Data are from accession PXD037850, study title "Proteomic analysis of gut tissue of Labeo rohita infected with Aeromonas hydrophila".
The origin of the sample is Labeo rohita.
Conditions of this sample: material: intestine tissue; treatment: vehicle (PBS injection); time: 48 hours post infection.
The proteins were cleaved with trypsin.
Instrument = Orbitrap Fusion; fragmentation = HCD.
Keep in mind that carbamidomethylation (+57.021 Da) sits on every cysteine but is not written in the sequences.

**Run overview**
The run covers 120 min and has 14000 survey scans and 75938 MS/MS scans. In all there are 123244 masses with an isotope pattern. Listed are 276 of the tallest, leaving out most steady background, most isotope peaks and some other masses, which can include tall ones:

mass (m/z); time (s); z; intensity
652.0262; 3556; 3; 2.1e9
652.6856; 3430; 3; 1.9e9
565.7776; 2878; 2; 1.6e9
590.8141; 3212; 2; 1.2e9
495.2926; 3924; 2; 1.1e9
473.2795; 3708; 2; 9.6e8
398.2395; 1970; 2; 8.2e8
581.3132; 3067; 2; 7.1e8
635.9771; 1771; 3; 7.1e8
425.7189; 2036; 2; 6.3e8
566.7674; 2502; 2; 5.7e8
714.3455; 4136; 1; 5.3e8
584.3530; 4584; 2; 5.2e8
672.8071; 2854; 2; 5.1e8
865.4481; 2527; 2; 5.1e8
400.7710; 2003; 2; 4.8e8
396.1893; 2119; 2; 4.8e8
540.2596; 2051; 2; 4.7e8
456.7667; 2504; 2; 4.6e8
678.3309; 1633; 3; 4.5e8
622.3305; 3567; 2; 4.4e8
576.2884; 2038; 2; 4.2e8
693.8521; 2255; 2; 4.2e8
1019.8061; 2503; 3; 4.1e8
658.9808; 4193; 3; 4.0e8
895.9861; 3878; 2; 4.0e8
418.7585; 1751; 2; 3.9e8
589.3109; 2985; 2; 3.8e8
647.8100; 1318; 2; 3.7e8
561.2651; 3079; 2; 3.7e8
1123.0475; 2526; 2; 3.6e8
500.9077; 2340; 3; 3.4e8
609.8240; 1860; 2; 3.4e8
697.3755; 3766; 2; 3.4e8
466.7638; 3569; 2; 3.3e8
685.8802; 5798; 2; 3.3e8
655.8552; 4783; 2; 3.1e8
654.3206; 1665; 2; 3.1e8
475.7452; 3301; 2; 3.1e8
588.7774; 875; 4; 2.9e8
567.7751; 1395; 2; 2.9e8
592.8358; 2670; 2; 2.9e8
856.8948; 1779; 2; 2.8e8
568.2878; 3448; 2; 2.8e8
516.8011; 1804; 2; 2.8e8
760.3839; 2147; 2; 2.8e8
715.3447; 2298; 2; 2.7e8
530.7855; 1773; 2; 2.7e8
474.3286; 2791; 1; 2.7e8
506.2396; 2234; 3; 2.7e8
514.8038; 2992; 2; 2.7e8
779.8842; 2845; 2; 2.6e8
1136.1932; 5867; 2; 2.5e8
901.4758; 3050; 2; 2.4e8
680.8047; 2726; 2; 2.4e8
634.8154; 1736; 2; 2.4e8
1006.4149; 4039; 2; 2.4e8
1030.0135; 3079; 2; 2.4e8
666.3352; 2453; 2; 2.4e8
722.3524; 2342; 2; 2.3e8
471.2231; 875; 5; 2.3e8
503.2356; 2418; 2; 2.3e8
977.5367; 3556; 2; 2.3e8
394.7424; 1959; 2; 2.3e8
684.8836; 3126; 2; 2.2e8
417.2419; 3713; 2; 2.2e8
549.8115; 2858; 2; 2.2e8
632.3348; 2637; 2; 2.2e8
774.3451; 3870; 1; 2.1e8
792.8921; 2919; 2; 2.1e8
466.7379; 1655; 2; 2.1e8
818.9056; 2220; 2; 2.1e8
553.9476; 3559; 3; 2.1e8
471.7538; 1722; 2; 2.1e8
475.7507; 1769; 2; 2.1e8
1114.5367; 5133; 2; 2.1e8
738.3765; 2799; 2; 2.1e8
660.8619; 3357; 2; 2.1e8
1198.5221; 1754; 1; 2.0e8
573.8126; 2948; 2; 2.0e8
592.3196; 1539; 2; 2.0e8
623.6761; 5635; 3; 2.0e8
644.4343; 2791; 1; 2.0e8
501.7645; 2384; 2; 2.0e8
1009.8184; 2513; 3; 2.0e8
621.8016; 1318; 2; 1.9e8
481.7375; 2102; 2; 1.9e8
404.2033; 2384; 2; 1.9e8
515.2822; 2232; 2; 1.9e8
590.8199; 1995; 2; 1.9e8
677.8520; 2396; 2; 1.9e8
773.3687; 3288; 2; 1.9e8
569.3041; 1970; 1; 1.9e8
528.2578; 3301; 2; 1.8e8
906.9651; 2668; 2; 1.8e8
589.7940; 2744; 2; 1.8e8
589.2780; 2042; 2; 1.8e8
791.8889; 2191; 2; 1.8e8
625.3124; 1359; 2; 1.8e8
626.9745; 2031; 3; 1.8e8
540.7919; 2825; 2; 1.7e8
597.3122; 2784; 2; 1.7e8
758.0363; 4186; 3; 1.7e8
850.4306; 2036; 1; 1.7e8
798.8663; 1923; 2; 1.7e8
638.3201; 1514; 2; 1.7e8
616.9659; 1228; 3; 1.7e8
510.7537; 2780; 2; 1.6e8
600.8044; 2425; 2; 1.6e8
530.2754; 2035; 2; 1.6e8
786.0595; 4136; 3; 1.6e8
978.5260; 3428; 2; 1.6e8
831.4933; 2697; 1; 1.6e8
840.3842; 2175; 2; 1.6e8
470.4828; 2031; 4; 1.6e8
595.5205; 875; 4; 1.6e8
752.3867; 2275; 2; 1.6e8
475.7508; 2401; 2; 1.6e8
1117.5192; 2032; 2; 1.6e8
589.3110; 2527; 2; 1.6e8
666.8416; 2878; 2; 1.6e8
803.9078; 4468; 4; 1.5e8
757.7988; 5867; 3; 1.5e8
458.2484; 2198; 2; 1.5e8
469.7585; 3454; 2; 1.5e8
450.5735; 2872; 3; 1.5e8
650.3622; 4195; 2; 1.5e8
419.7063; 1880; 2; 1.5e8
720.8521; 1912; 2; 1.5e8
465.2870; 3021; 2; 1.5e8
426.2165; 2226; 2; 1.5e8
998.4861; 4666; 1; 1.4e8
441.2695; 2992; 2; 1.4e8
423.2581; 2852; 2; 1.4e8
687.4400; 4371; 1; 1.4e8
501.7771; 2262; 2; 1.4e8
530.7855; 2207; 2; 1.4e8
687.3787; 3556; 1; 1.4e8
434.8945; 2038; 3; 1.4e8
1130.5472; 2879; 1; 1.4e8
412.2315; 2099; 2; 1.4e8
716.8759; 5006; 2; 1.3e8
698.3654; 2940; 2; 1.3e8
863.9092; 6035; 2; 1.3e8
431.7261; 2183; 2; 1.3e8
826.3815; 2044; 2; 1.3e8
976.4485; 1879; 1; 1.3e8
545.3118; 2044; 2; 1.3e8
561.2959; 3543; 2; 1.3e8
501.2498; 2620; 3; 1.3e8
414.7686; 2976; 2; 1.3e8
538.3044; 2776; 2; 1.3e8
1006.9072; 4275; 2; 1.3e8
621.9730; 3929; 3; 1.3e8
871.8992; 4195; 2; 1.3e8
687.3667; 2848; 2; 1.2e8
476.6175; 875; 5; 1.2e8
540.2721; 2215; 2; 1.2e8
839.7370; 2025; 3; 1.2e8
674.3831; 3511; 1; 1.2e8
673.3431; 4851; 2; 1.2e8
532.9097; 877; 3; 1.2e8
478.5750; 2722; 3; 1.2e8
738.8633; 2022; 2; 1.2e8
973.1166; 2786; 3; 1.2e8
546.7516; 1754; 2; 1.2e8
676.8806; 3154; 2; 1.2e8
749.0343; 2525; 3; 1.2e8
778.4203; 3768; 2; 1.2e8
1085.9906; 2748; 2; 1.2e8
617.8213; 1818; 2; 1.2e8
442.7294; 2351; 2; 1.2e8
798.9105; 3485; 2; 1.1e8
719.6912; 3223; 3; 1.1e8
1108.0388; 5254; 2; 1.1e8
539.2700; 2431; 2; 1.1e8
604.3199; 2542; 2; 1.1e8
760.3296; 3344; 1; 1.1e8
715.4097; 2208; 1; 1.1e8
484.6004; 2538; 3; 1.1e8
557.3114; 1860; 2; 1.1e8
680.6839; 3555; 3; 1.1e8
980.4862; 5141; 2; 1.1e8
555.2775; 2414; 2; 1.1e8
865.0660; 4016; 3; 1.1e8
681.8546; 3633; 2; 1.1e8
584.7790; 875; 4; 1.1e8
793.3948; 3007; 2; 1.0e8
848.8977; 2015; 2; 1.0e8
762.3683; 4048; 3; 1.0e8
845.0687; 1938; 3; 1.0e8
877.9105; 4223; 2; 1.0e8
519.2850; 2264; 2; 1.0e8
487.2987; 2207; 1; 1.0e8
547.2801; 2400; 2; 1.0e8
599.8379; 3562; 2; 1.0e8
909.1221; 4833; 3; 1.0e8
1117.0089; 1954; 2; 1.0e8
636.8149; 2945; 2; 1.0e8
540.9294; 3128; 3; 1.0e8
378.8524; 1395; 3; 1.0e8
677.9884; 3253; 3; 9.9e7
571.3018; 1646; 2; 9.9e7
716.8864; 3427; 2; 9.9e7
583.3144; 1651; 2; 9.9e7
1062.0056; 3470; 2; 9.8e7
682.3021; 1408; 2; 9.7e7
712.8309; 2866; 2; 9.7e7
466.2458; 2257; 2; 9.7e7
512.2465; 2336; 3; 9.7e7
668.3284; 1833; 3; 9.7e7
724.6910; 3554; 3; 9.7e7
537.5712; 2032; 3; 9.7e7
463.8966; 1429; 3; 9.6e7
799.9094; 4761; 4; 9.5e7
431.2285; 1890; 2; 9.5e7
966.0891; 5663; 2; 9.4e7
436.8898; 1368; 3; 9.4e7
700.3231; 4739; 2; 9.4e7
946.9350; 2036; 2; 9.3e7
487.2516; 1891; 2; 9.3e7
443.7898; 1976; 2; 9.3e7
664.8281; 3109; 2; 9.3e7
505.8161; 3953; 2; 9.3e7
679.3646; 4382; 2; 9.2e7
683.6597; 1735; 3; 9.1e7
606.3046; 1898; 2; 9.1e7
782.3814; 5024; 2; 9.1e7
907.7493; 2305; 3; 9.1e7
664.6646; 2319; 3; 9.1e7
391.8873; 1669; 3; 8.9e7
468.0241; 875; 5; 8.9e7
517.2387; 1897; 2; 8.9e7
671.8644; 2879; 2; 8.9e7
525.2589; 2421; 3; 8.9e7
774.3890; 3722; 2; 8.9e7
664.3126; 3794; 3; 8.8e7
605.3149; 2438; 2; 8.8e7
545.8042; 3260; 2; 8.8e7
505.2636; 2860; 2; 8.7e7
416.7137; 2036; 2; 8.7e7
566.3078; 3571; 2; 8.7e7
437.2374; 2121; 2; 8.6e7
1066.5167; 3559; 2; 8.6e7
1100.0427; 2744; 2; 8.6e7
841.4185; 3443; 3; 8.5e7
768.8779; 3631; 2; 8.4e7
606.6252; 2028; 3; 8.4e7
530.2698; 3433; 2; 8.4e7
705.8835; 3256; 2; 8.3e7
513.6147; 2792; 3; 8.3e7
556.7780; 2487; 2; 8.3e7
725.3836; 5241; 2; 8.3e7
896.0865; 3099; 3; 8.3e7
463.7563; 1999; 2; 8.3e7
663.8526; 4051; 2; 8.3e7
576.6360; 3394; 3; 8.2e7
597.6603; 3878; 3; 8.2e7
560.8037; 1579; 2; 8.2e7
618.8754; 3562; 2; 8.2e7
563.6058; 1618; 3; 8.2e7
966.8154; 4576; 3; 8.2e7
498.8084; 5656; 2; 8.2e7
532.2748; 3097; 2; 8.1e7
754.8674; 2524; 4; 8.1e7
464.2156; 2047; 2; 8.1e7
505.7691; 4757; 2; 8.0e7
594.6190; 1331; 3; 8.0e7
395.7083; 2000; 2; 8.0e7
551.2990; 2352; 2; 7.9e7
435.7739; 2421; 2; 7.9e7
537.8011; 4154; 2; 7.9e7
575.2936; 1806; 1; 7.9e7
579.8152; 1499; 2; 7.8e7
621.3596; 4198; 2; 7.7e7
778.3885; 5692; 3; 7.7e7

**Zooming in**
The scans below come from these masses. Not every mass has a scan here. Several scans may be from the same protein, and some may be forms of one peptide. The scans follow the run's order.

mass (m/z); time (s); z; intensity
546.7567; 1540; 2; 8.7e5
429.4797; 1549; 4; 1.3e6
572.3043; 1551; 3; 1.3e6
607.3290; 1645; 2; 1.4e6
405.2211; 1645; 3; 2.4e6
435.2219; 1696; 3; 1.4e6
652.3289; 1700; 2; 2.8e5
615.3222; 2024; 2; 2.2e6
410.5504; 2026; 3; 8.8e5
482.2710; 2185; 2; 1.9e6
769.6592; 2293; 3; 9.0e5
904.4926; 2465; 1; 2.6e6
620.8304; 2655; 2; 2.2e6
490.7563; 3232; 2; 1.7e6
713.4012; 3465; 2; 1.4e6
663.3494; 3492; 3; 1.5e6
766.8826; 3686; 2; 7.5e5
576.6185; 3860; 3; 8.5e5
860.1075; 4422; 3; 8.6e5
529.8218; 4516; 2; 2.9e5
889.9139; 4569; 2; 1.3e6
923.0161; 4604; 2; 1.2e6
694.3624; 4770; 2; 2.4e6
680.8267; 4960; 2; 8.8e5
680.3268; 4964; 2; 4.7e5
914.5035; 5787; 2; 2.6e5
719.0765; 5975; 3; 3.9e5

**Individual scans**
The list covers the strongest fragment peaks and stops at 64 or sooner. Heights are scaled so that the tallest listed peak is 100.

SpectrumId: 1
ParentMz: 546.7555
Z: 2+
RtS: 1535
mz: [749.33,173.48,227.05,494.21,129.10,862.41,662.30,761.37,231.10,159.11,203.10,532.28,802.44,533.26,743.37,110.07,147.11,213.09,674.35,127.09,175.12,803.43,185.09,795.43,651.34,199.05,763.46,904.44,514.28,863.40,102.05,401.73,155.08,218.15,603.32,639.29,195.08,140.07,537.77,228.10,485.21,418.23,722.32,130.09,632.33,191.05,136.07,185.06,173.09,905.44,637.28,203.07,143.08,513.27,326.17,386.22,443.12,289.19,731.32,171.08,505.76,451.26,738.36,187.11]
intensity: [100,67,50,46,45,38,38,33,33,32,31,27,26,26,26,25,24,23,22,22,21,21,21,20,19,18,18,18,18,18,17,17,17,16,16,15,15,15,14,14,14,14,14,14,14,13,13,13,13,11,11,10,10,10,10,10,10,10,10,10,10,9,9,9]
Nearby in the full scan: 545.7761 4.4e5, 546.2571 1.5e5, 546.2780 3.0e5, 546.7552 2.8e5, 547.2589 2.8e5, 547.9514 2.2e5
Marked peaks: 147.11 -> y1 +K; 218.15 -> y2 +A; 289.19 -> y3 +A; 418.23 -> y4 +E; 533.26 -> y5 +D; 662.30 -> y6 +E; 749.33 -> y7 +S; 862.41 -> y8 +L; 231.10 -> b2 +ET; 129.10 -> y1-H2O; 130.09 -> y1-NH3; 731.32 -> y7-H2O; 213.09 -> b2-H2O; 326.17 -> b3-H2O; 102.05 -> a1; 203.10 -> a2
Potential peptides:
#1 ETLSEDEAAK (confidence 0.99)

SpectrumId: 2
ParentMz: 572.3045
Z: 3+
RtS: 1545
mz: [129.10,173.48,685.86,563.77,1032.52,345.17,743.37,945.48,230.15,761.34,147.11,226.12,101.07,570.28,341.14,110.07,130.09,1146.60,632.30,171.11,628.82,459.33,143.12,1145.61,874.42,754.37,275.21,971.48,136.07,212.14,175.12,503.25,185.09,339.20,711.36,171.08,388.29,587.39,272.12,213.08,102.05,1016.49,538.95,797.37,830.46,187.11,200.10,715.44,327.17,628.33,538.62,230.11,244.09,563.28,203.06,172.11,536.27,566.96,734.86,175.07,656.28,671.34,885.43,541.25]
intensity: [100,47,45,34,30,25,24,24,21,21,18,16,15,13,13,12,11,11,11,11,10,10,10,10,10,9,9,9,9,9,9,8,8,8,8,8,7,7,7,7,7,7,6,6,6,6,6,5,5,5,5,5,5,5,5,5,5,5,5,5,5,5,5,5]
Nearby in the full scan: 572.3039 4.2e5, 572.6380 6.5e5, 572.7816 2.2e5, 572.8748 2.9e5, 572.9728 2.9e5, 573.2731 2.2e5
Marked peaks: 147.11 -> y1 +K; 275.21 -> y2 +K; 388.29 -> y3 +L; 459.33 -> y4 +A; 587.39 -> y5 +Q; 715.44 -> y6 +Q; 830.46 -> y7 +D; 1032.52 -> y9 +SD; 1145.61 -> y10 +L; 685.86 -> y12++ +PQ; 743.37 -> y13++ +D; 538.62 -> y14+++ +K; 230.15 -> b2 +TK; 345.17 -> b3 +D; 570.28 -> b5 +PQ; 885.43 -> b8 +LSD; 129.10 -> y1-H2O; 130.09 -> y1-NH3; 628.33 -> y11-H2O++; 628.82 -> y11-NH3++; 734.86 -> y13-NH3++; 212.14 -> b2-H2O; 327.17 -> b3-H2O; 339.20 -> internal PQL; 341.14 -> internal DPQ; 101.07 -> Imm-Q; 538.95 -> y14+++ isotope
Potential peptides:
#1 TKDPQLSDDQQALKK (confidence 0.99)
Looks chimeric with: QAALEEEQAR (2+), giving 175.12 -> y1; 200.10 -> b2; 632.30 -> y5; 761.34 -> y6; 874.42 -> y7; 1016.49 -> y9

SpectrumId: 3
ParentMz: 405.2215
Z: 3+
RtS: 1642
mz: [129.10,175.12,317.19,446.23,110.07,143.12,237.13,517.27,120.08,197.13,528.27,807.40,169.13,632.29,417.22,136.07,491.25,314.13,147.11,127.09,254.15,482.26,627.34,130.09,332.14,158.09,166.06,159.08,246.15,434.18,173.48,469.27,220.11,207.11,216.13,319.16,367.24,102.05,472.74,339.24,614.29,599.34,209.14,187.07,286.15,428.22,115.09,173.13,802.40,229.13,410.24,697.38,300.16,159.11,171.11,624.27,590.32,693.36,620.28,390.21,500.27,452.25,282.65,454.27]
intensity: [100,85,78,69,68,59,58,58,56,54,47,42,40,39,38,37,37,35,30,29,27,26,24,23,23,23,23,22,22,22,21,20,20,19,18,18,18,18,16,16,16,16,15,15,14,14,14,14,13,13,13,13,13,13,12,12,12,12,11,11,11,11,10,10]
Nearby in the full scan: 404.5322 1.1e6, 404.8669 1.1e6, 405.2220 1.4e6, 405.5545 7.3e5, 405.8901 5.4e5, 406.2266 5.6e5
Marked peaks: 175.12 -> y1 +R; 417.22 -> y3 +NQ; 693.36 -> y5 +YI; 807.40 -> y6 +N; 472.74 -> y7++ +H; 171.11 -> b2 +AV; 158.09 -> y1-NH3; 286.15 -> y2-NH3; 390.21 -> b7-H2O++; 143.12 -> a2; 110.07 -> Imm-H; 136.07 -> Imm-Y
Potential peptides:
#1 AVVHNYINQR (confidence 0.99)

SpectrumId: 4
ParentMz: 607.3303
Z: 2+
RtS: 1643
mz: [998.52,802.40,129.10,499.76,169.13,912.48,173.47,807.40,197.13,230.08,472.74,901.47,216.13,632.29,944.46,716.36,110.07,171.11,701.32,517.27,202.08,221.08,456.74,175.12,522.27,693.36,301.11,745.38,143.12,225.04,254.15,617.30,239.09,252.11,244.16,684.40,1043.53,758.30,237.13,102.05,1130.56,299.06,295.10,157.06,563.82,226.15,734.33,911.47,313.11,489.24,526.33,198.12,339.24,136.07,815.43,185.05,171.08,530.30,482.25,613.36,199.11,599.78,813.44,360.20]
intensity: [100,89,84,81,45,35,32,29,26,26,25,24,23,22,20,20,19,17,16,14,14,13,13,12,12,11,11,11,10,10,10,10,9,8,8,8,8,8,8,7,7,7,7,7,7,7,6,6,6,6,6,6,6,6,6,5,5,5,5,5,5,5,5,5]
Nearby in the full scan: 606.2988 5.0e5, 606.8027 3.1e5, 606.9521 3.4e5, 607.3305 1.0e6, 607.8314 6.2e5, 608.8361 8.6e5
Same neutral mass as scan 3, in a different charge state and at about the same time. Recurring here: scan 3's b2, y1, y5, y6 and y7++.
Marked peaks: 175.12 -> y1 +R; 530.30 -> y4 +INQ; 693.36 -> y5 +Y; 807.40 -> y6 +N; 944.46 -> y7 +H; 472.74 -> y7++; 1043.53 -> y8 +V; 522.27 -> y8++; 171.11 -> b2 +AV; 911.47 -> b8; 143.12 -> a2; 110.07 -> Imm-H; 136.07 -> Imm-Y
Potential peptides:
#1 AVVHNYINQR (confidence 0.90)

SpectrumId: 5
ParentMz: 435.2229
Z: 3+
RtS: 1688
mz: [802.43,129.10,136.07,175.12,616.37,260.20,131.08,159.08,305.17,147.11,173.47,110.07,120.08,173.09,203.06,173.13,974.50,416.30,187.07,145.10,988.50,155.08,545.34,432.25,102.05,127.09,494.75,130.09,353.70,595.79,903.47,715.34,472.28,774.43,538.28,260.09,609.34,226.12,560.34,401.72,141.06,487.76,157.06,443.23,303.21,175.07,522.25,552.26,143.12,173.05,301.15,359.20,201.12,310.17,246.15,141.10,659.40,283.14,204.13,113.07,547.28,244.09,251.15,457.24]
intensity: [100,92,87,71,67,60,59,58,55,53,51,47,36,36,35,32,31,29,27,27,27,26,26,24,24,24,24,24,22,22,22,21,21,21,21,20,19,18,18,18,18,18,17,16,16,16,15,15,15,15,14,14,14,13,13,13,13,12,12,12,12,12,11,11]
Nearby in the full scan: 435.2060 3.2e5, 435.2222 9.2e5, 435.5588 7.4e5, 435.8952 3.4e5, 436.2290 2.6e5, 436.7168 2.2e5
Marked peaks: 175.12 -> y1 +R; 303.21 -> y2 +K; 416.30 -> y3 +L; 545.34 -> y4 +E; 616.37 -> y5 +A; 802.43 -> y7 +GE; 401.72 -> y7++; 988.50 -> y9 +GE; 494.75 -> y9++; 552.26 -> y10++ +D; 595.79 -> y11++ +S; 201.12 -> b2 +IS; 457.24 -> y8-H2O++; 173.13 -> a2; 244.09 -> internal GEG; 260.09 -> internal SDG; 102.05 -> Imm-E
Potential peptides:
#1 ISDGEGEAELKR (confidence 0.99)

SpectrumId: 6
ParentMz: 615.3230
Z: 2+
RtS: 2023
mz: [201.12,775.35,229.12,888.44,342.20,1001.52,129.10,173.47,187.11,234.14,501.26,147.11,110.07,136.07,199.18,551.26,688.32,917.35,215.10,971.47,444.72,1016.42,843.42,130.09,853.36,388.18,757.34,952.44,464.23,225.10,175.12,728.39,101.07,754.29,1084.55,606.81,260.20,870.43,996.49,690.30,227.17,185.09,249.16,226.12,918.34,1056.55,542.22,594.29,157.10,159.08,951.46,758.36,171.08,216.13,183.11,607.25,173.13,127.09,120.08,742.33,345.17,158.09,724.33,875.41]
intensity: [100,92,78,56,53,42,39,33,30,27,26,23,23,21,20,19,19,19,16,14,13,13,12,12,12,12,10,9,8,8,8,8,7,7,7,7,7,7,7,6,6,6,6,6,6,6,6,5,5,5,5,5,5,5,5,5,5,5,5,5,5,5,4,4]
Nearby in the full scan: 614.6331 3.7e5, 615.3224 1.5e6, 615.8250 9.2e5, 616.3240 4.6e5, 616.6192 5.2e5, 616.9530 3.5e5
Marked peaks: 147.11 -> y1 +K; 234.14 -> y2 +S; 464.23 -> y4 +TE; 551.26 -> y5 +S; 688.32 -> y6 +H; 775.35 -> y7 +S; 388.18 -> y7++; 888.44 -> y8 +I; 444.72 -> y8++; 1001.52 -> y9 +L; 501.26 -> y9++; 229.12 -> b2 +DI; 342.20 -> b3 +L; 996.49 -> b9; 129.10 -> y1-H2O; 130.09 -> y1-NH3; 216.13 -> y2-H2O; 345.17 -> y3-H2O; 757.34 -> y7-H2O; 870.43 -> y8-H2O; 201.12 -> a2; 606.81 -> precursor-NH3++; 199.18 -> internal IL-CO; 225.10 -> internal SH; 227.17 -> internal IL; 110.07 -> Imm-H
Potential peptides:
#1 DILISHSTESK (confidence 0.99)

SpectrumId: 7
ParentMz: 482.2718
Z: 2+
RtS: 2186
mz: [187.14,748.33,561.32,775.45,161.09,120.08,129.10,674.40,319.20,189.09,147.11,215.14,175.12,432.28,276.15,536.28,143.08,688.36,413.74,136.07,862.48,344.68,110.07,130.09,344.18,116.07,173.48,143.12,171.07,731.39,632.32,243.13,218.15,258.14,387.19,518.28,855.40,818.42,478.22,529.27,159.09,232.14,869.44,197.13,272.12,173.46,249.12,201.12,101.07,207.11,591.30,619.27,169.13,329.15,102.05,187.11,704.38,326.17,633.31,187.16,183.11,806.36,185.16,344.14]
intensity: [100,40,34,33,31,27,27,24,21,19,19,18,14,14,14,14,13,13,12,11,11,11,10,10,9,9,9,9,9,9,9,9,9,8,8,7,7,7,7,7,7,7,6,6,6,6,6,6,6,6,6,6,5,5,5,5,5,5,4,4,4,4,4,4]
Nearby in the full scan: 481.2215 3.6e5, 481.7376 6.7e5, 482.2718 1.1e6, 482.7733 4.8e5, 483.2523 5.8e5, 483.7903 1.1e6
Marked peaks: 147.11 -> y1 +K; 218.15 -> y2 +A; 319.20 -> y3 +T; 432.28 -> y4 +I; 561.32 -> y5 +E; 674.40 -> y6 +L; 775.45 -> y7 +T; 862.48 -> y8 +S; 189.09 -> b2 +TS; 129.10 -> y1-H2O; 130.09 -> y1-NH3; 201.12 -> y2-NH3; 171.07 -> b2-H2O; 272.12 -> b3-H2O; 161.09 -> a2; 326.17 -> internal TLE-H2O; 344.18 -> internal TLE; 102.05 -> Imm-E
Potential peptides:
#1 TSTLEITAK (confidence 0.99)

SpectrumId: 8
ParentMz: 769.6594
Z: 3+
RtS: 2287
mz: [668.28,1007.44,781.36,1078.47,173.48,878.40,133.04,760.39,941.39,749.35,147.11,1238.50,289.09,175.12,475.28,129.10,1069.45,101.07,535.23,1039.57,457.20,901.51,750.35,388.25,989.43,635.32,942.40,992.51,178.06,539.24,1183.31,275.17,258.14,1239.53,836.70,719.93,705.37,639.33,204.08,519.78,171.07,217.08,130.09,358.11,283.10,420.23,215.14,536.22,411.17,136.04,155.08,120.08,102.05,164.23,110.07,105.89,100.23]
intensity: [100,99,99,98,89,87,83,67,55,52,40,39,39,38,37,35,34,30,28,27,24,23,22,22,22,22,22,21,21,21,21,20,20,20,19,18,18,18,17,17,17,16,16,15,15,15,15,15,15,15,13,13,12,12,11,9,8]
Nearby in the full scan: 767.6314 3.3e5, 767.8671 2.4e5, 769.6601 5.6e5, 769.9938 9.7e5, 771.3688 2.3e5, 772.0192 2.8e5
Marked peaks: 147.11 -> y1 +K; 275.17 -> y2 +Q; 388.25 -> y3 +L; 475.28 -> y4 +S; 635.32 -> y5 +C; 749.35 -> y6 +N; 878.40 -> y7 +E; 1007.44 -> y8 +E; 1078.47 -> y9 +A; 1238.50 -> y10 +C; 411.17 -> b3 +LCH; 539.24 -> b4 +Q; 668.28 -> b5 +E; 781.36 -> b6 +L; 941.39 -> b7 +C; 1069.45 -> b8 +Q; 535.23 -> b8++; 129.10 -> y1-H2O; 130.09 -> y1-NH3; 258.14 -> y2-NH3; 989.43 -> y8-H2O; 289.09 -> internal CQ; 101.07 -> Imm-Q; 102.05 -> Imm-E; 110.07 -> Imm-H; 133.04 -> Imm-C(cam)
Potential peptides:
#1 LCHQELCQCAEENCSLQK (confidence 0.99)

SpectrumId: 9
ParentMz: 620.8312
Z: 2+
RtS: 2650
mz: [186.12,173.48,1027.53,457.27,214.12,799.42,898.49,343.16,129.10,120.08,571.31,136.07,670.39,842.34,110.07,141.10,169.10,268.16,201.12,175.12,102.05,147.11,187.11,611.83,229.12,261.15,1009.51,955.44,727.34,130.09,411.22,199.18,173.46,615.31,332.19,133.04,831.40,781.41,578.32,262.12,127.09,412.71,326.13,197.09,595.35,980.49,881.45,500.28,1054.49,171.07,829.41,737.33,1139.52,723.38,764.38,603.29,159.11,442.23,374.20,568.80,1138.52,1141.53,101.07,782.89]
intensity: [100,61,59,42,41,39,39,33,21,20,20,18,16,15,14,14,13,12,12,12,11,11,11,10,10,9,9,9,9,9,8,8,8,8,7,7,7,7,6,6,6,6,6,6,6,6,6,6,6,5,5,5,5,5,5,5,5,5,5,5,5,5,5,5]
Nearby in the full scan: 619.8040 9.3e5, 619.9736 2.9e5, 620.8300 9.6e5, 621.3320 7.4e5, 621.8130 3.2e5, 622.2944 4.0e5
Marked peaks: 147.11 -> y1 +K; 457.27 -> y5; 571.31 -> y6 +N; 670.39 -> y7 +V; 799.42 -> y8 +E; 898.49 -> y9 +V; 1027.53 -> y10 +E; 214.12 -> b2 +NV; 343.16 -> b3 +E; 442.23 -> b4 +V; 129.10 -> y1-H2O; 130.09 -> y1-NH3; 781.41 -> y8-H2O; 1009.51 -> y10-H2O; 197.09 -> b2-NH3; 326.13 -> b3-NH3; 186.12 -> a2; 611.83 -> precursor-H2O++; 201.12 -> internal VE-CO; 229.12 -> internal VE; 102.05 -> Imm-E
Potential peptides:
#1 NVEVEVNPGGVK (confidence 0.99)

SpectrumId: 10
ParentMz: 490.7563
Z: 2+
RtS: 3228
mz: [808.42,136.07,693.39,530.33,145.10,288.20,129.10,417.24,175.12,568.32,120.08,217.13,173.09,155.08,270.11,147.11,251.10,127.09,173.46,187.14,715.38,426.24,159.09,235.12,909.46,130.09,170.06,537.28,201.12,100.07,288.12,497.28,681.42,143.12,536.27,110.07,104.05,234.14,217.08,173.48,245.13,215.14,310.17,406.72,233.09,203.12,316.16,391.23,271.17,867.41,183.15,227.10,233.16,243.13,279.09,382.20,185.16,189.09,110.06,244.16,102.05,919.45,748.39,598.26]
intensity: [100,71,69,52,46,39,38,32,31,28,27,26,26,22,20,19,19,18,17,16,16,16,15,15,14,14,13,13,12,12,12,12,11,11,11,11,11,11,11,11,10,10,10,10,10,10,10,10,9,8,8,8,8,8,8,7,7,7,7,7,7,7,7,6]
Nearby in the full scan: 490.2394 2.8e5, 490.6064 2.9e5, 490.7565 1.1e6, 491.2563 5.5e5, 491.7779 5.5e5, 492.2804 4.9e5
Marked peaks: 175.12 -> y1 +R; 288.20 -> y2 +L; 417.24 -> y3 +E; 530.33 -> y4 +L; 693.39 -> y5 +Y; 808.42 -> y6 +D; 909.46 -> y7 +T; 173.09 -> b2 +AT; 288.12 -> b3 +D; 271.17 -> y2-NH3; 155.08 -> b2-H2O; 270.11 -> b3-H2O; 145.10 -> a2; 189.09 -> internal TD-CO; 215.14 -> internal LE-CO; 217.08 -> internal TD; 243.13 -> internal LE; 251.10 -> internal DY-CO; 279.09 -> internal DY; 102.05 -> Imm-E; 136.07 -> Imm-Y
Potential peptides:
#1 ATDYLELR (confidence 0.99)

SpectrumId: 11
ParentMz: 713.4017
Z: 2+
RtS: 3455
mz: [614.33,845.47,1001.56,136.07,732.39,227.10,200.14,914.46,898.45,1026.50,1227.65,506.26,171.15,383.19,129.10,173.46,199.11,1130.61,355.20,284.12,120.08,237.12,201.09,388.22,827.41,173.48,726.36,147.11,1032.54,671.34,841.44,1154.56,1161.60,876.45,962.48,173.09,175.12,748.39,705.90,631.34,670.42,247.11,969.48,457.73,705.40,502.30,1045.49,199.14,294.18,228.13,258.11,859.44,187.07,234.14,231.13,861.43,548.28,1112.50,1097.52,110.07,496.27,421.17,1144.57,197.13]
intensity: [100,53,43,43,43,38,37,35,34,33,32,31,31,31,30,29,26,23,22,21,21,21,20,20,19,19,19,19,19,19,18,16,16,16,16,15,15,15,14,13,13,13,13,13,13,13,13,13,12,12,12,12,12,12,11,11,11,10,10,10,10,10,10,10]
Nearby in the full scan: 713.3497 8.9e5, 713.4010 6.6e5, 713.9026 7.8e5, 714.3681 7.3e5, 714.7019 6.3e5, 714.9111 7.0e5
Marked peaks: 147.11 -> y1 +K; 502.30 -> y4 +VQQ; 631.34 -> y5 +E; 732.39 -> y6 +T; 845.47 -> y7 +L; 1001.56 -> y9 +GV; 1130.61 -> y10 +E; 1227.65 -> y11 +P; 614.33 -> y11++; 199.14 -> b2 +VV; 129.10 -> y1-H2O; 171.15 -> a2; 284.12 -> internal PEG; 383.19 -> internal VPEG; 496.27 -> internal PEGVL
Potential peptides:
#1 VVPEGVLTEVQQK (confidence 0.99)
Looks chimeric with: AEAGAGAATEFQFR (2+), giving 175.12 -> y1; 201.09 -> b2; 827.41 -> y6; 969.48 -> y8; 1026.50 -> y9; 1154.56 -> y11

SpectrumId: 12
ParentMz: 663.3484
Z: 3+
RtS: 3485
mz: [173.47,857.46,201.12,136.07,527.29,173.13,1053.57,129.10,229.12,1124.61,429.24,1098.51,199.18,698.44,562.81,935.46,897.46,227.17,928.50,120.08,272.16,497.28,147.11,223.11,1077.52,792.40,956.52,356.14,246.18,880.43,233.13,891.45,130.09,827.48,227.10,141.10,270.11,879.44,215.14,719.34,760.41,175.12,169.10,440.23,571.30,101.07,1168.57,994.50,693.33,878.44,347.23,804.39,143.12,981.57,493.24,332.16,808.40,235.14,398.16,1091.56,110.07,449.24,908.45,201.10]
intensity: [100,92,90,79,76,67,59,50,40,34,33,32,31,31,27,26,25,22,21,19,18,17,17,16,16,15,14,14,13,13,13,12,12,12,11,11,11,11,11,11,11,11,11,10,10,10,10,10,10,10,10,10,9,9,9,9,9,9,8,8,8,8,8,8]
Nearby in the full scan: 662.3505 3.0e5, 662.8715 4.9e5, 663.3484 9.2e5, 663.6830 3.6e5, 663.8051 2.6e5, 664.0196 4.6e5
Marked peaks: 147.11 -> y1 +K; 347.23 -> y3 +SL; 760.41 -> y7; 857.46 -> y8 +P; 429.24 -> y8++; 928.50 -> y9 +A; 1091.56 -> y10 +Y; 229.12 -> b2 +VE; 571.30 -> b5 +VKD; 897.46 -> b8 +PTQ; 449.24 -> b8++; 129.10 -> y1-H2O; 130.09 -> y1-NH3; 879.44 -> b8-H2O; 880.43 -> b8-NH3; 440.23 -> b8-H2O++; 201.12 -> a2; 270.11 -> internal PGD; 398.16 -> internal PGDQ; 101.07 -> Imm-Q; 136.07 -> Imm-Y
Potential peptides:
#1 VEVKDPTQYAPGDQISLK (confidence 0.90)
Looks chimeric with: TVAPEEPIIEVK (2+), giving 246.18 -> y2; 272.16 -> b3; 698.44 -> y6; 827.48 -> y7; 956.52 -> y8; 1053.57 -> y9; 1124.61 -> y10

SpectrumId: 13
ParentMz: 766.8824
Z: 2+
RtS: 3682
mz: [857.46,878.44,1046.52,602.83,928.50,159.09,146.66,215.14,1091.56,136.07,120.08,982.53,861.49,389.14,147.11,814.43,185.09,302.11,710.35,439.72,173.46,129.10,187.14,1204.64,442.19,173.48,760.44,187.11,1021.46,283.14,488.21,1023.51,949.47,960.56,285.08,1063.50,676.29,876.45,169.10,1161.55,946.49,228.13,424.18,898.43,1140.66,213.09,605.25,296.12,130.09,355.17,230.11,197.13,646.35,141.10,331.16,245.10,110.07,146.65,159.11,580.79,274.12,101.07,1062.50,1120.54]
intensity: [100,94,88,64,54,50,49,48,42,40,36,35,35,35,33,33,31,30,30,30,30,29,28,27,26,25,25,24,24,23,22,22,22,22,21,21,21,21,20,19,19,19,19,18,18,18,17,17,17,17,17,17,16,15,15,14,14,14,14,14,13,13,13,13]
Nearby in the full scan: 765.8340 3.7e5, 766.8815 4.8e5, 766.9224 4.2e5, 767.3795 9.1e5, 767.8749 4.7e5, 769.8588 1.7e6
Compared with scan 12, the neutral mass is about 455.27 Da lighter. Shared peaks include scan 12's y1, y8, y9 and y10. Shifted by that mass: that scan's b8 to 442.19 (b4 here).
Marked peaks: 147.11 -> y1 +K; 857.46 -> y8; 928.50 -> y9 +A; 1091.56 -> y10 +Y; 213.09 -> b2 +DP; 442.19 -> b4 +TQ; 605.25 -> b5 +Y; 676.29 -> b6 +A; 129.10 -> y1-H2O; 130.09 -> y1-NH3; 296.12 -> b3-H2O; 424.18 -> b4-H2O; 185.09 -> a2; 101.07 -> Imm-Q; 136.07 -> Imm-Y
Potential peptides:
#1 DPTQYAPGDQISLK (confidence 0.90)
Looks chimeric with: VSWDPAPAPVM[Oxidation]GYK (2+), giving 187.11 -> b2; 488.21 -> b4; 710.35 -> y6; 878.44 -> y8; 949.47 -> y9; 1046.52 -> y10; 1161.55 -> y11

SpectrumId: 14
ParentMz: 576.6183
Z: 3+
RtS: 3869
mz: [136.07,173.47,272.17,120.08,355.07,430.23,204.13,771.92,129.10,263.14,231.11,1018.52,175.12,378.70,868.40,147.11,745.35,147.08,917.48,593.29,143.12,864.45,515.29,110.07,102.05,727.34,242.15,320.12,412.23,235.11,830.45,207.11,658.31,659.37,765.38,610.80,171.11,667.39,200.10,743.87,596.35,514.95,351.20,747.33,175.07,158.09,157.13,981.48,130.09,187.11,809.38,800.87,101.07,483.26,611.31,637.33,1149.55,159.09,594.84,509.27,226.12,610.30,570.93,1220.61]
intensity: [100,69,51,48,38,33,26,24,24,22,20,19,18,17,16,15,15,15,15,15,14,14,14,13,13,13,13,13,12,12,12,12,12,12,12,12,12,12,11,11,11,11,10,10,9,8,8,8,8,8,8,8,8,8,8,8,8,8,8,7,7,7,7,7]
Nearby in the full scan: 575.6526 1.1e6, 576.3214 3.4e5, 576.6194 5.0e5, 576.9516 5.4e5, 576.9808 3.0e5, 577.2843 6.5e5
Marked peaks: 147.11 -> y1 +K; 204.13 -> y2 +G; 412.23 -> y4 +HA; 483.26 -> y5 +A; 596.35 -> y6 +L; 667.39 -> y7 +A; 830.45 -> y8 +Y; 917.48 -> y9 +S; 1018.52 -> y10 +T; 1149.55 -> y11 +M; 1220.61 -> y12 +A; 610.80 -> y12++; 175.07 -> b2 +SS; 727.34 -> b14++; 129.10 -> y1-H2O; 130.09 -> y1-NH3; 187.11 -> y2-NH3; 320.12 -> b3-H2O; 147.08 -> a2; 570.93 -> precursor-NH3+++; 242.15 -> internal AVA; 110.07 -> Imm-H; 136.07 -> Imm-Y
Potential peptides:
#1 SSYAVAMTSYALAHAGK (confidence 0.99)

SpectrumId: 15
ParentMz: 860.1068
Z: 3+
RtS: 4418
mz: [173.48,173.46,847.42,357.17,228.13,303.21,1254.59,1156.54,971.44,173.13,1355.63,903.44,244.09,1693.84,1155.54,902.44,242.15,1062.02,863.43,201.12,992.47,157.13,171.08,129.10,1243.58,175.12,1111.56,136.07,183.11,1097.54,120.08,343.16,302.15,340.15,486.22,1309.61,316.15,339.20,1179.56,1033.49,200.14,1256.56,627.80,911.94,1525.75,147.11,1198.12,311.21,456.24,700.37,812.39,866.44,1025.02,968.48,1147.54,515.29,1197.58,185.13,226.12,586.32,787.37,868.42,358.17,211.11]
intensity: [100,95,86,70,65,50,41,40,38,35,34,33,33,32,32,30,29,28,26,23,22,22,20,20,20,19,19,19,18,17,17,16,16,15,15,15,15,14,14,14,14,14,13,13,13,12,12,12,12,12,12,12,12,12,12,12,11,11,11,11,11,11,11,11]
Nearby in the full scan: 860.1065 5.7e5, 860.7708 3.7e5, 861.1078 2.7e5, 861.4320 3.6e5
Marked peaks: 175.12 -> y1 +R; 303.21 -> y2 +K; 515.29 -> y4 +PD; 586.32 -> y5 +A; 700.37 -> y6 +N; 863.43 -> y7 +Y; 992.47 -> y8 +E; 1155.54 -> y9 +Y; 1254.59 -> y10 +V; 627.80 -> y10++; 1355.63 -> y11 +T; 1525.75 -> y13 +GI; 1693.84 -> y15 +PA; 847.42 -> y15++; 1062.02 -> y19++; 1111.56 -> y20++ +V; 228.13 -> b2 +IN; 357.17 -> b3 +E; 456.24 -> b4 +V; 902.44 -> y16-H2O++; 1025.02 -> y18-NH3++; 211.11 -> b2-NH3; 340.15 -> b3-NH3; 868.42 -> b8-NH3; 200.14 -> a2; 173.13 -> internal TV-CO; 183.11 -> internal TV-H2O; 201.12 -> internal TV; 226.12 -> internal QP; 242.15 -> internal LQ; 244.09 -> internal NE; 302.15 -> internal GML; 339.20 -> internal LQP; 343.16 -> internal NEV; 136.07 -> Imm-Y; 1156.54 -> y9 isotope
Potential peptides:
#1 INEVGMLQPAGITVYEYNAPDKR (confidence 0.99)

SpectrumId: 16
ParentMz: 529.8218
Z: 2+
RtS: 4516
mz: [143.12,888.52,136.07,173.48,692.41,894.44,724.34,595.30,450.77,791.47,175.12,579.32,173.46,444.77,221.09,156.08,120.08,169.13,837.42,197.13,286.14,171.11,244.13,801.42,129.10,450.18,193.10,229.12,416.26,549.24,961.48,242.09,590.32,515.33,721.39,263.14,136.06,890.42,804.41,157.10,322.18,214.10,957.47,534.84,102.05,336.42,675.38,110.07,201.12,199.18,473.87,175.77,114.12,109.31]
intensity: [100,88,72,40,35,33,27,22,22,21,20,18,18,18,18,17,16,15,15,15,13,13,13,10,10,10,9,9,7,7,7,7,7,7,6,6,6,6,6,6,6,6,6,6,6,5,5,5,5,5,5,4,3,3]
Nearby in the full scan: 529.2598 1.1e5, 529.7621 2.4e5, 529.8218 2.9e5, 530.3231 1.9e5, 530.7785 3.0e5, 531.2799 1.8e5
Marked peaks: 175.12 -> y1 +R; 579.32 -> y5; 692.41 -> y6 +L; 888.52 -> y8 +VP; 444.77 -> y8++; 171.11 -> b2 +GI; 675.38 -> y6-NH3; 143.12 -> a2; 120.08 -> Imm-F
Potential peptides:
#1 GIVPLFSAVR (confidence 0.25)
#2 GIPVLFSAVR (confidence 0.25)
Looks chimeric with: YGLECLFR (2+), giving 221.09 -> b2; 595.30 -> y4; 724.34 -> y5; 837.42 -> y6; 894.44 -> y7

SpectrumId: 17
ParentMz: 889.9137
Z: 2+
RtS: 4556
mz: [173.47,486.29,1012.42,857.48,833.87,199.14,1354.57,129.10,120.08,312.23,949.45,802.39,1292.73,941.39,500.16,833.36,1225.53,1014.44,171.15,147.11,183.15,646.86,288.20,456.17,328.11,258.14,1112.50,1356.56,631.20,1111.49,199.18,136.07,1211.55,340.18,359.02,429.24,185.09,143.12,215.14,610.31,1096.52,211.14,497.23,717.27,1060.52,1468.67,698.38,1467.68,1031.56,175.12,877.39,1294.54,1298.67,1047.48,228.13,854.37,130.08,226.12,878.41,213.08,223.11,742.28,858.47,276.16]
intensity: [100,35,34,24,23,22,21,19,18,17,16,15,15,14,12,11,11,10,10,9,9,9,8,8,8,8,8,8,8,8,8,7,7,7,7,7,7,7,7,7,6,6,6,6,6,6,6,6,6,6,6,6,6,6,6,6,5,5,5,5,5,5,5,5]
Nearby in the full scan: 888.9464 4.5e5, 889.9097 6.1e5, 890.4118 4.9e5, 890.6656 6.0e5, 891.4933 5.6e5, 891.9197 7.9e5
Marked peaks: 147.11 -> y1 +K; 276.16 -> y2 +E; 486.29 -> y4 +PL; 802.39 -> y7 +SND; 949.45 -> y8 +F; 1096.52 -> y9 +F; 833.36 -> y14++; 211.14 -> b2 +IP; 129.10 -> y1-H2O; 130.08 -> y1-NH3; 258.14 -> y2-H2O; 183.15 -> a2; 120.08 -> Imm-F
Potential peptides:
#1 IPDDQNFFSNDPLEK (confidence 0.98)

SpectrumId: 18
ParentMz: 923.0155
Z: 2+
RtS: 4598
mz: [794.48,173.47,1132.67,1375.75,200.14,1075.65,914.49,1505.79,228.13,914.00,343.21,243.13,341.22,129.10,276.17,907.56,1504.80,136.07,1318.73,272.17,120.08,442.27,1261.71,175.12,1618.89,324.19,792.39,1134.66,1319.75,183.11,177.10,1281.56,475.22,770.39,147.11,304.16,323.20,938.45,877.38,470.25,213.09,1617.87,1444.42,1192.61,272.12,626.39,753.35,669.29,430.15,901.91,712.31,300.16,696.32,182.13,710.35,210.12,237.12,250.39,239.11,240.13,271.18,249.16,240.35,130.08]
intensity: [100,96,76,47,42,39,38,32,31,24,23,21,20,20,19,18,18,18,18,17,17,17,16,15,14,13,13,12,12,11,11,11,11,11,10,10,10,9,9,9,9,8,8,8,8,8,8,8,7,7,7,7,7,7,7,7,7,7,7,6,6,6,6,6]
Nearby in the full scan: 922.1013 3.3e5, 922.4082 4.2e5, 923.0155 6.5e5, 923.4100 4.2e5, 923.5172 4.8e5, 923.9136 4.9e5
Marked peaks: 175.12 -> y1 +R; 272.17 -> y2 +P; 343.21 -> y3 +A; 442.27 -> y4 +V; 626.39 -> y6 +AL; 794.48 -> y8 +PA; 907.56 -> y9 +L; 1075.65 -> y11 +PA; 1132.67 -> y12 +G; 1261.71 -> y13 +E; 1318.73 -> y14 +G; 1375.75 -> y15 +G; 1504.80 -> y16 +E; 1617.87 -> y17 +L; 228.13 -> b2 +QV; 341.22 -> b3 +L; 470.25 -> b4 +E; 938.45 -> b10; 210.12 -> b2-H2O; 323.20 -> b3-H2O; 324.19 -> b3-NH3; 696.32 -> b7-NH3; 753.35 -> b8-NH3; 200.14 -> a2; 914.00 -> precursor-H2O++; 914.49 -> precursor-NH3++; 240.13 -> internal PAA; 243.13 -> internal LE
Potential peptides:
#1 QVLEGGEGPALPAALVAPR (confidence 0.99)

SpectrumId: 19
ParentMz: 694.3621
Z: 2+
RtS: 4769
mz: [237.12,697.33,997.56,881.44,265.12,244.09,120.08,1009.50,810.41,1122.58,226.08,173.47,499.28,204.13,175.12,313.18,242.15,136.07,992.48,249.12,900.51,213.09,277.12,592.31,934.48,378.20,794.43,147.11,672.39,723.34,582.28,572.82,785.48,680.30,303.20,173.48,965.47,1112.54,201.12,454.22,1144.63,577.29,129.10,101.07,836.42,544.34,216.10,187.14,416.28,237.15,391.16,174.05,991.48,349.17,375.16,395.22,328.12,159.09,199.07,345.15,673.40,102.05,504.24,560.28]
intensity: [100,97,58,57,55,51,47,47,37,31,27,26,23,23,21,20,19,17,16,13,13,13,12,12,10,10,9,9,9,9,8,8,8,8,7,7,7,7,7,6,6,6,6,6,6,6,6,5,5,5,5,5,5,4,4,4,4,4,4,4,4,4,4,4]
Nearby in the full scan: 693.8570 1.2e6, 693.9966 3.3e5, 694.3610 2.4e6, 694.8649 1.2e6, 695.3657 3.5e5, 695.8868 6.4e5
Marked peaks: 147.11 -> y1 +K; 204.13 -> y2 +G; 303.20 -> y3 +V; 416.28 -> y4 +L; 544.34 -> y5 +Q; 785.48 -> y7 +IQ; 900.51 -> y8 +D; 997.56 -> y9 +P; 499.28 -> y9++; 1144.63 -> y10 +F; 572.82 -> y10++; 244.09 -> b2 +EN; 391.16 -> b3 +F; 129.10 -> y1-H2O; 226.08 -> b2-H2O; 102.05 -> a1; 216.10 -> a2; 454.22 -> internal PDIQ; 582.28 -> internal PDIQQ; 101.07 -> Imm-Q; 120.08 -> Imm-F
Potential peptides:
#1 ENFPDIQQLVGK (confidence 0.99)
Looks chimeric with: TYLQALPYFDR (2+), giving 175.12 -> y1; 265.12 -> b2; 378.20 -> b3; 577.29 -> b5; 697.33 -> y5; 810.41 -> y6; 881.44 -> y7; 1009.50 -> y8; 1122.58 -> y9

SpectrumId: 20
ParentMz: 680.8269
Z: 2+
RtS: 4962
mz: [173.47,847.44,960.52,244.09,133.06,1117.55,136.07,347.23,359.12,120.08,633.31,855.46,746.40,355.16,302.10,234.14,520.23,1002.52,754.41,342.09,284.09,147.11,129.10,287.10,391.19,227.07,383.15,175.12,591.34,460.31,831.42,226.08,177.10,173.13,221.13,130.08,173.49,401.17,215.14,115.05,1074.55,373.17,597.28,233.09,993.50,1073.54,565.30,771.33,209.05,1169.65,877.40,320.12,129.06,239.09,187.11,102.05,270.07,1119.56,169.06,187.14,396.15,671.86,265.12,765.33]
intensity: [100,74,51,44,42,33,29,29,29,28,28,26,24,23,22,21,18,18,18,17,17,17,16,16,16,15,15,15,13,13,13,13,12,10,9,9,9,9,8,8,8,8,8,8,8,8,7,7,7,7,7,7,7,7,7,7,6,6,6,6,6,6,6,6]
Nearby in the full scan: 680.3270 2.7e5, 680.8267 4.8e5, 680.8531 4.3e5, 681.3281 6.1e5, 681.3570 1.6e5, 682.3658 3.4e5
Marked peaks: 147.11 -> y1 +K; 234.14 -> y2 +S; 347.23 -> y3 +L; 460.31 -> y4 +I; 754.41 -> y6 +YM; 855.46 -> y7 +T; 1002.52 -> y8 +F; 1117.55 -> y9 +D; 244.09 -> b2 +DQ; 359.12 -> b3 +D; 129.10 -> y1-H2O; 130.08 -> y1-NH3; 226.08 -> b2-H2O; 227.07 -> b2-NH3; 342.09 -> b3-NH3; 396.15 -> internal TYM; 120.08 -> Imm-F; 136.07 -> Imm-Y
Potential peptides:
#1 DQDFTYMILSK (confidence 0.99)
Looks chimeric with: EGDVLTLLESER (2+), giving 175.12 -> y1; 302.10 -> b3; 391.19 -> y3; 401.17 -> b4; 520.23 -> y4; 633.31 -> y5; 746.40 -> y6; 847.44 -> y7

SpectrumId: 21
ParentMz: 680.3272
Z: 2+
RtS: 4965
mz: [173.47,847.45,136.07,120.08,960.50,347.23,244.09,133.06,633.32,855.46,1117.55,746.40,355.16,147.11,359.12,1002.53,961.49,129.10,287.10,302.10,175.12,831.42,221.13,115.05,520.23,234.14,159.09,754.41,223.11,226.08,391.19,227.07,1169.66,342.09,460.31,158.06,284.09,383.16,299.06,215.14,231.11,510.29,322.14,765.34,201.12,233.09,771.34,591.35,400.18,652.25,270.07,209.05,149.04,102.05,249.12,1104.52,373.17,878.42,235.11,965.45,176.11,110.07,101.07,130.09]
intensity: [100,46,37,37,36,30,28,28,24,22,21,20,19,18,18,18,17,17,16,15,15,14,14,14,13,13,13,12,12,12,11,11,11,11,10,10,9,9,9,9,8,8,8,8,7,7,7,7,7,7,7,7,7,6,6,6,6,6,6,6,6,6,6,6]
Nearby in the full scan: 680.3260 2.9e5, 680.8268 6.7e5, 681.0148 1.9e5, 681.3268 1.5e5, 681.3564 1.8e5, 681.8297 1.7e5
Marked peaks: 147.11 -> y1 +K; 234.14 -> y2 +S; 347.23 -> y3 +L; 460.31 -> y4 +I; 591.35 -> y5 +M; 754.41 -> y6 +Y; 855.46 -> y7 +T; 1002.53 -> y8 +F; 1117.55 -> y9 +D; 129.10 -> y1-H2O; 130.09 -> y1-NH3; 226.08 -> b2-NH3; 101.07 -> Imm-Q; 120.08 -> Imm-F; 136.07 -> Imm-Y
Potential peptides:
#1 NQDFTYMILSK (confidence 0.90)

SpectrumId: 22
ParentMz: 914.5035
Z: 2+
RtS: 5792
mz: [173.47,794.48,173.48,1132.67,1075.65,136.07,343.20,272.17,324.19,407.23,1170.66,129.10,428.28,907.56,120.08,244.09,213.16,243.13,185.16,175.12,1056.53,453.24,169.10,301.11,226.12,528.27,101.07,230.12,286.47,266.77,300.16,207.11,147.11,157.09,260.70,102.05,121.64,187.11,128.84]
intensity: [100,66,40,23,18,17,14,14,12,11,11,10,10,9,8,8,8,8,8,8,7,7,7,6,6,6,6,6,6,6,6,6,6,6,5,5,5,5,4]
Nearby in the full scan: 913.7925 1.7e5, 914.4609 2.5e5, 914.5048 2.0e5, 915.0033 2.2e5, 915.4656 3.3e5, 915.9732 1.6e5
Relative to scan 18, the neutral mass is about 17.02 Da lighter. Shared peaks include that scan's y1, y2, y3, y8, y9, y11 and y12. Shifted by that mass: that scan's b3 to 324.19.
Marked peaks: 175.12 -> y1 +R; 272.17 -> y2 +P; 343.20 -> y3 +A; 794.48 -> y8; 907.56 -> y9 +L; 1075.65 -> y11 +PA; 1132.67 -> y12 +G; 324.19 -> b3 +[Gln->pyro-Glu]-QVL; 226.12 -> internal GPA; 244.09 -> internal EGG; 300.16 -> internal LEG; 301.11 -> internal GGEG; 101.07 -> Imm-Q; 102.05 -> Imm-E
Potential peptides:
#1 [Gln->pyro-Glu]-QVLEGGEGPALPAALVAPR (confidence 0.99)

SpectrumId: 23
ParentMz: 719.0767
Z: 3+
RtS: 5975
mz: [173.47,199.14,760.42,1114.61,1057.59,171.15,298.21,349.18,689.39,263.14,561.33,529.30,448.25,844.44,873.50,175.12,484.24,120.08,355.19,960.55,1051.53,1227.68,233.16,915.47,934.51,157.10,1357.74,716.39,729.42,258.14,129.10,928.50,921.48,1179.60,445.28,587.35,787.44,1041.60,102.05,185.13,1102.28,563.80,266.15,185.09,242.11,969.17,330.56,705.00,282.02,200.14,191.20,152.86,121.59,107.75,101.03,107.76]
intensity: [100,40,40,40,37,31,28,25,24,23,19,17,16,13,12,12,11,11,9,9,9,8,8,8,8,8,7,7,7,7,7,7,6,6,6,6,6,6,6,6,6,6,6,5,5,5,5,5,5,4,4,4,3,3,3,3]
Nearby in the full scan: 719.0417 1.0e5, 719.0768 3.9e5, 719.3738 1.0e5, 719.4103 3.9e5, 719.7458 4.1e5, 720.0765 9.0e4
Marked peaks: 175.12 -> y1 +R; 349.18 -> y3 +SS; 448.25 -> y4 +V; 561.33 -> y5 +L; 689.39 -> y6 +Q; 760.42 -> y7 +A; 873.50 -> y8 +L; 960.55 -> y9 +S; 1057.59 -> y10 +P; 529.30 -> y10++; 1114.61 -> y11 +G; 1227.68 -> y12 +L; 199.14 -> b2 +VV; 298.21 -> b3 +V; 445.28 -> b4 +F; 928.50 -> b9; 1041.60 -> b10 +L; 171.15 -> a2; 157.10 -> internal PS-CO; 185.09 -> internal PS; 185.13 -> internal LA; 242.11 -> internal GPS; 258.14 -> internal SVA; 355.19 -> internal PSVA; 102.05 -> Imm-E; 120.08 -> Imm-F
Potential peptides:
#1 VVVFPSVAELGPSLAQLVSSR (confidence 0.99)

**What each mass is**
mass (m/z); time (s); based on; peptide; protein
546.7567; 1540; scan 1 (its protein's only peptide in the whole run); ETLSEDEAAK; Serrate RNA effector molecule homolog (A0ABQ8MQE4) (rests on one peptide)
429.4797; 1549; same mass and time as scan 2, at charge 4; TKDPQLSDDQQALKK; Complement C3-like protein (A0A498MZG2)
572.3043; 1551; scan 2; TKDPQLSDDQQALKK; Complement C3-like protein (A0A498MZG2)
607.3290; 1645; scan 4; AVVHNYINQR; Complement C3-like protein (A0A498MZG2)
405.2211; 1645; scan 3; AVVHNYINQR; Complement C3-like protein (A0A498MZG2)
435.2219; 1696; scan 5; ISDGEGEAELKR; Complement C3-like protein (A0A498MZG2)
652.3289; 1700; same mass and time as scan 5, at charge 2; ISDGEGEAELKR; Complement C3-like protein (A0A498MZG2)
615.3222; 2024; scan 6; DILISHSTESK; Complement C3-like protein (A0A498MZG2)
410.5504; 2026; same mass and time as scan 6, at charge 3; DILISHSTESK; Complement C3-like protein (A0A498MZG2)
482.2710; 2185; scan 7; TSTLEITAK; Complement C3-like protein (A0A498MZG2)
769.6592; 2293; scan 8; LCHQELCQCAEENCSLQK; Complement C3-like protein (A0A498MZG2)
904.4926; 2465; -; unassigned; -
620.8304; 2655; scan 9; NVEVEVNPGGVK; Complement C3-like protein (A0A498MZG2)
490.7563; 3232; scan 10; ATDYLELR; Complement C3-like protein (A0A498MZG2)
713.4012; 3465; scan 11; VVPEGVLTEVQQK; Complement C3-like protein (A0A498MZG2)
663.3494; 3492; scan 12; VEVKDPTQYAPGDQISLK; Complement C3-like protein (A0A498MZG2)
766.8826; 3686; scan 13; DPTQYAPGDQISLK; Complement C3-like protein (A0A498MZG2)
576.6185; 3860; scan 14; SSYAVAMTSYALAHAGK; Complement C3-like protein (A0A498MZG2)
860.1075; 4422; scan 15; INEVGMLQPAGITVYEYNAPDKR; Complement C3-like protein (A0A498MZG2)
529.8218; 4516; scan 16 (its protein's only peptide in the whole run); GIVPLFSAVR (only a guess); TANC2-like isoform X2 (A0A498MIK2), if the peptide is right (rests on one peptide)
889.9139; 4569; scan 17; IPDDQNFFSNDPLEK; Complement C3-like protein (A0A498MZG2)
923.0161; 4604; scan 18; QVLEGGEGPALPAALVAPR; 6-phosphogluconolactonase (A0A498N6Z6)
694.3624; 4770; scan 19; ENFPDIQQLVGK; Complement C3-like protein (A0A498MZG2)
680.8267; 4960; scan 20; DQDFTYMILSK; Complement C3-like protein (A0A498MZG2)
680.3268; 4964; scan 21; NQDFTYMILSK; Complement C3-like protein (A0A498MZG2)
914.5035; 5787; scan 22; [Gln->pyro-Glu]-QVLEGGEGPALPAALVAPR; 6-phosphogluconolactonase (A0A498N6Z6)
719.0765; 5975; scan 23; VVVFPSVAELGPSLAQLVSSR; 6-phosphogluconolactonase (A0A498N6Z6)

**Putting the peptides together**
- Scans 2, 3, 4, 5, 6, 7, 8, 9, 10, 11, 12, 13, 14, 15, 17, 19, 20 and 21: 17 peptides of Complement C3-like protein (ROHU_021248, A0A498MZG2). These scans cover residues 90-104, 210-221, 226-237, 301-312, 331-354, 396-406, 469-486, 689-698, 769-781, 1006-1013, 1019-1035, 1039-1049, 1269-1291, 1308-1325 and 1844-1854 of its 2822 residues.
- Scans 18, 22 and 23: 2 peptides of 6-phosphogluconolactonase (ROHU_020051, A0A498N6Z6). These scans cover residues 6-26 and 206-224 of its 253 residues.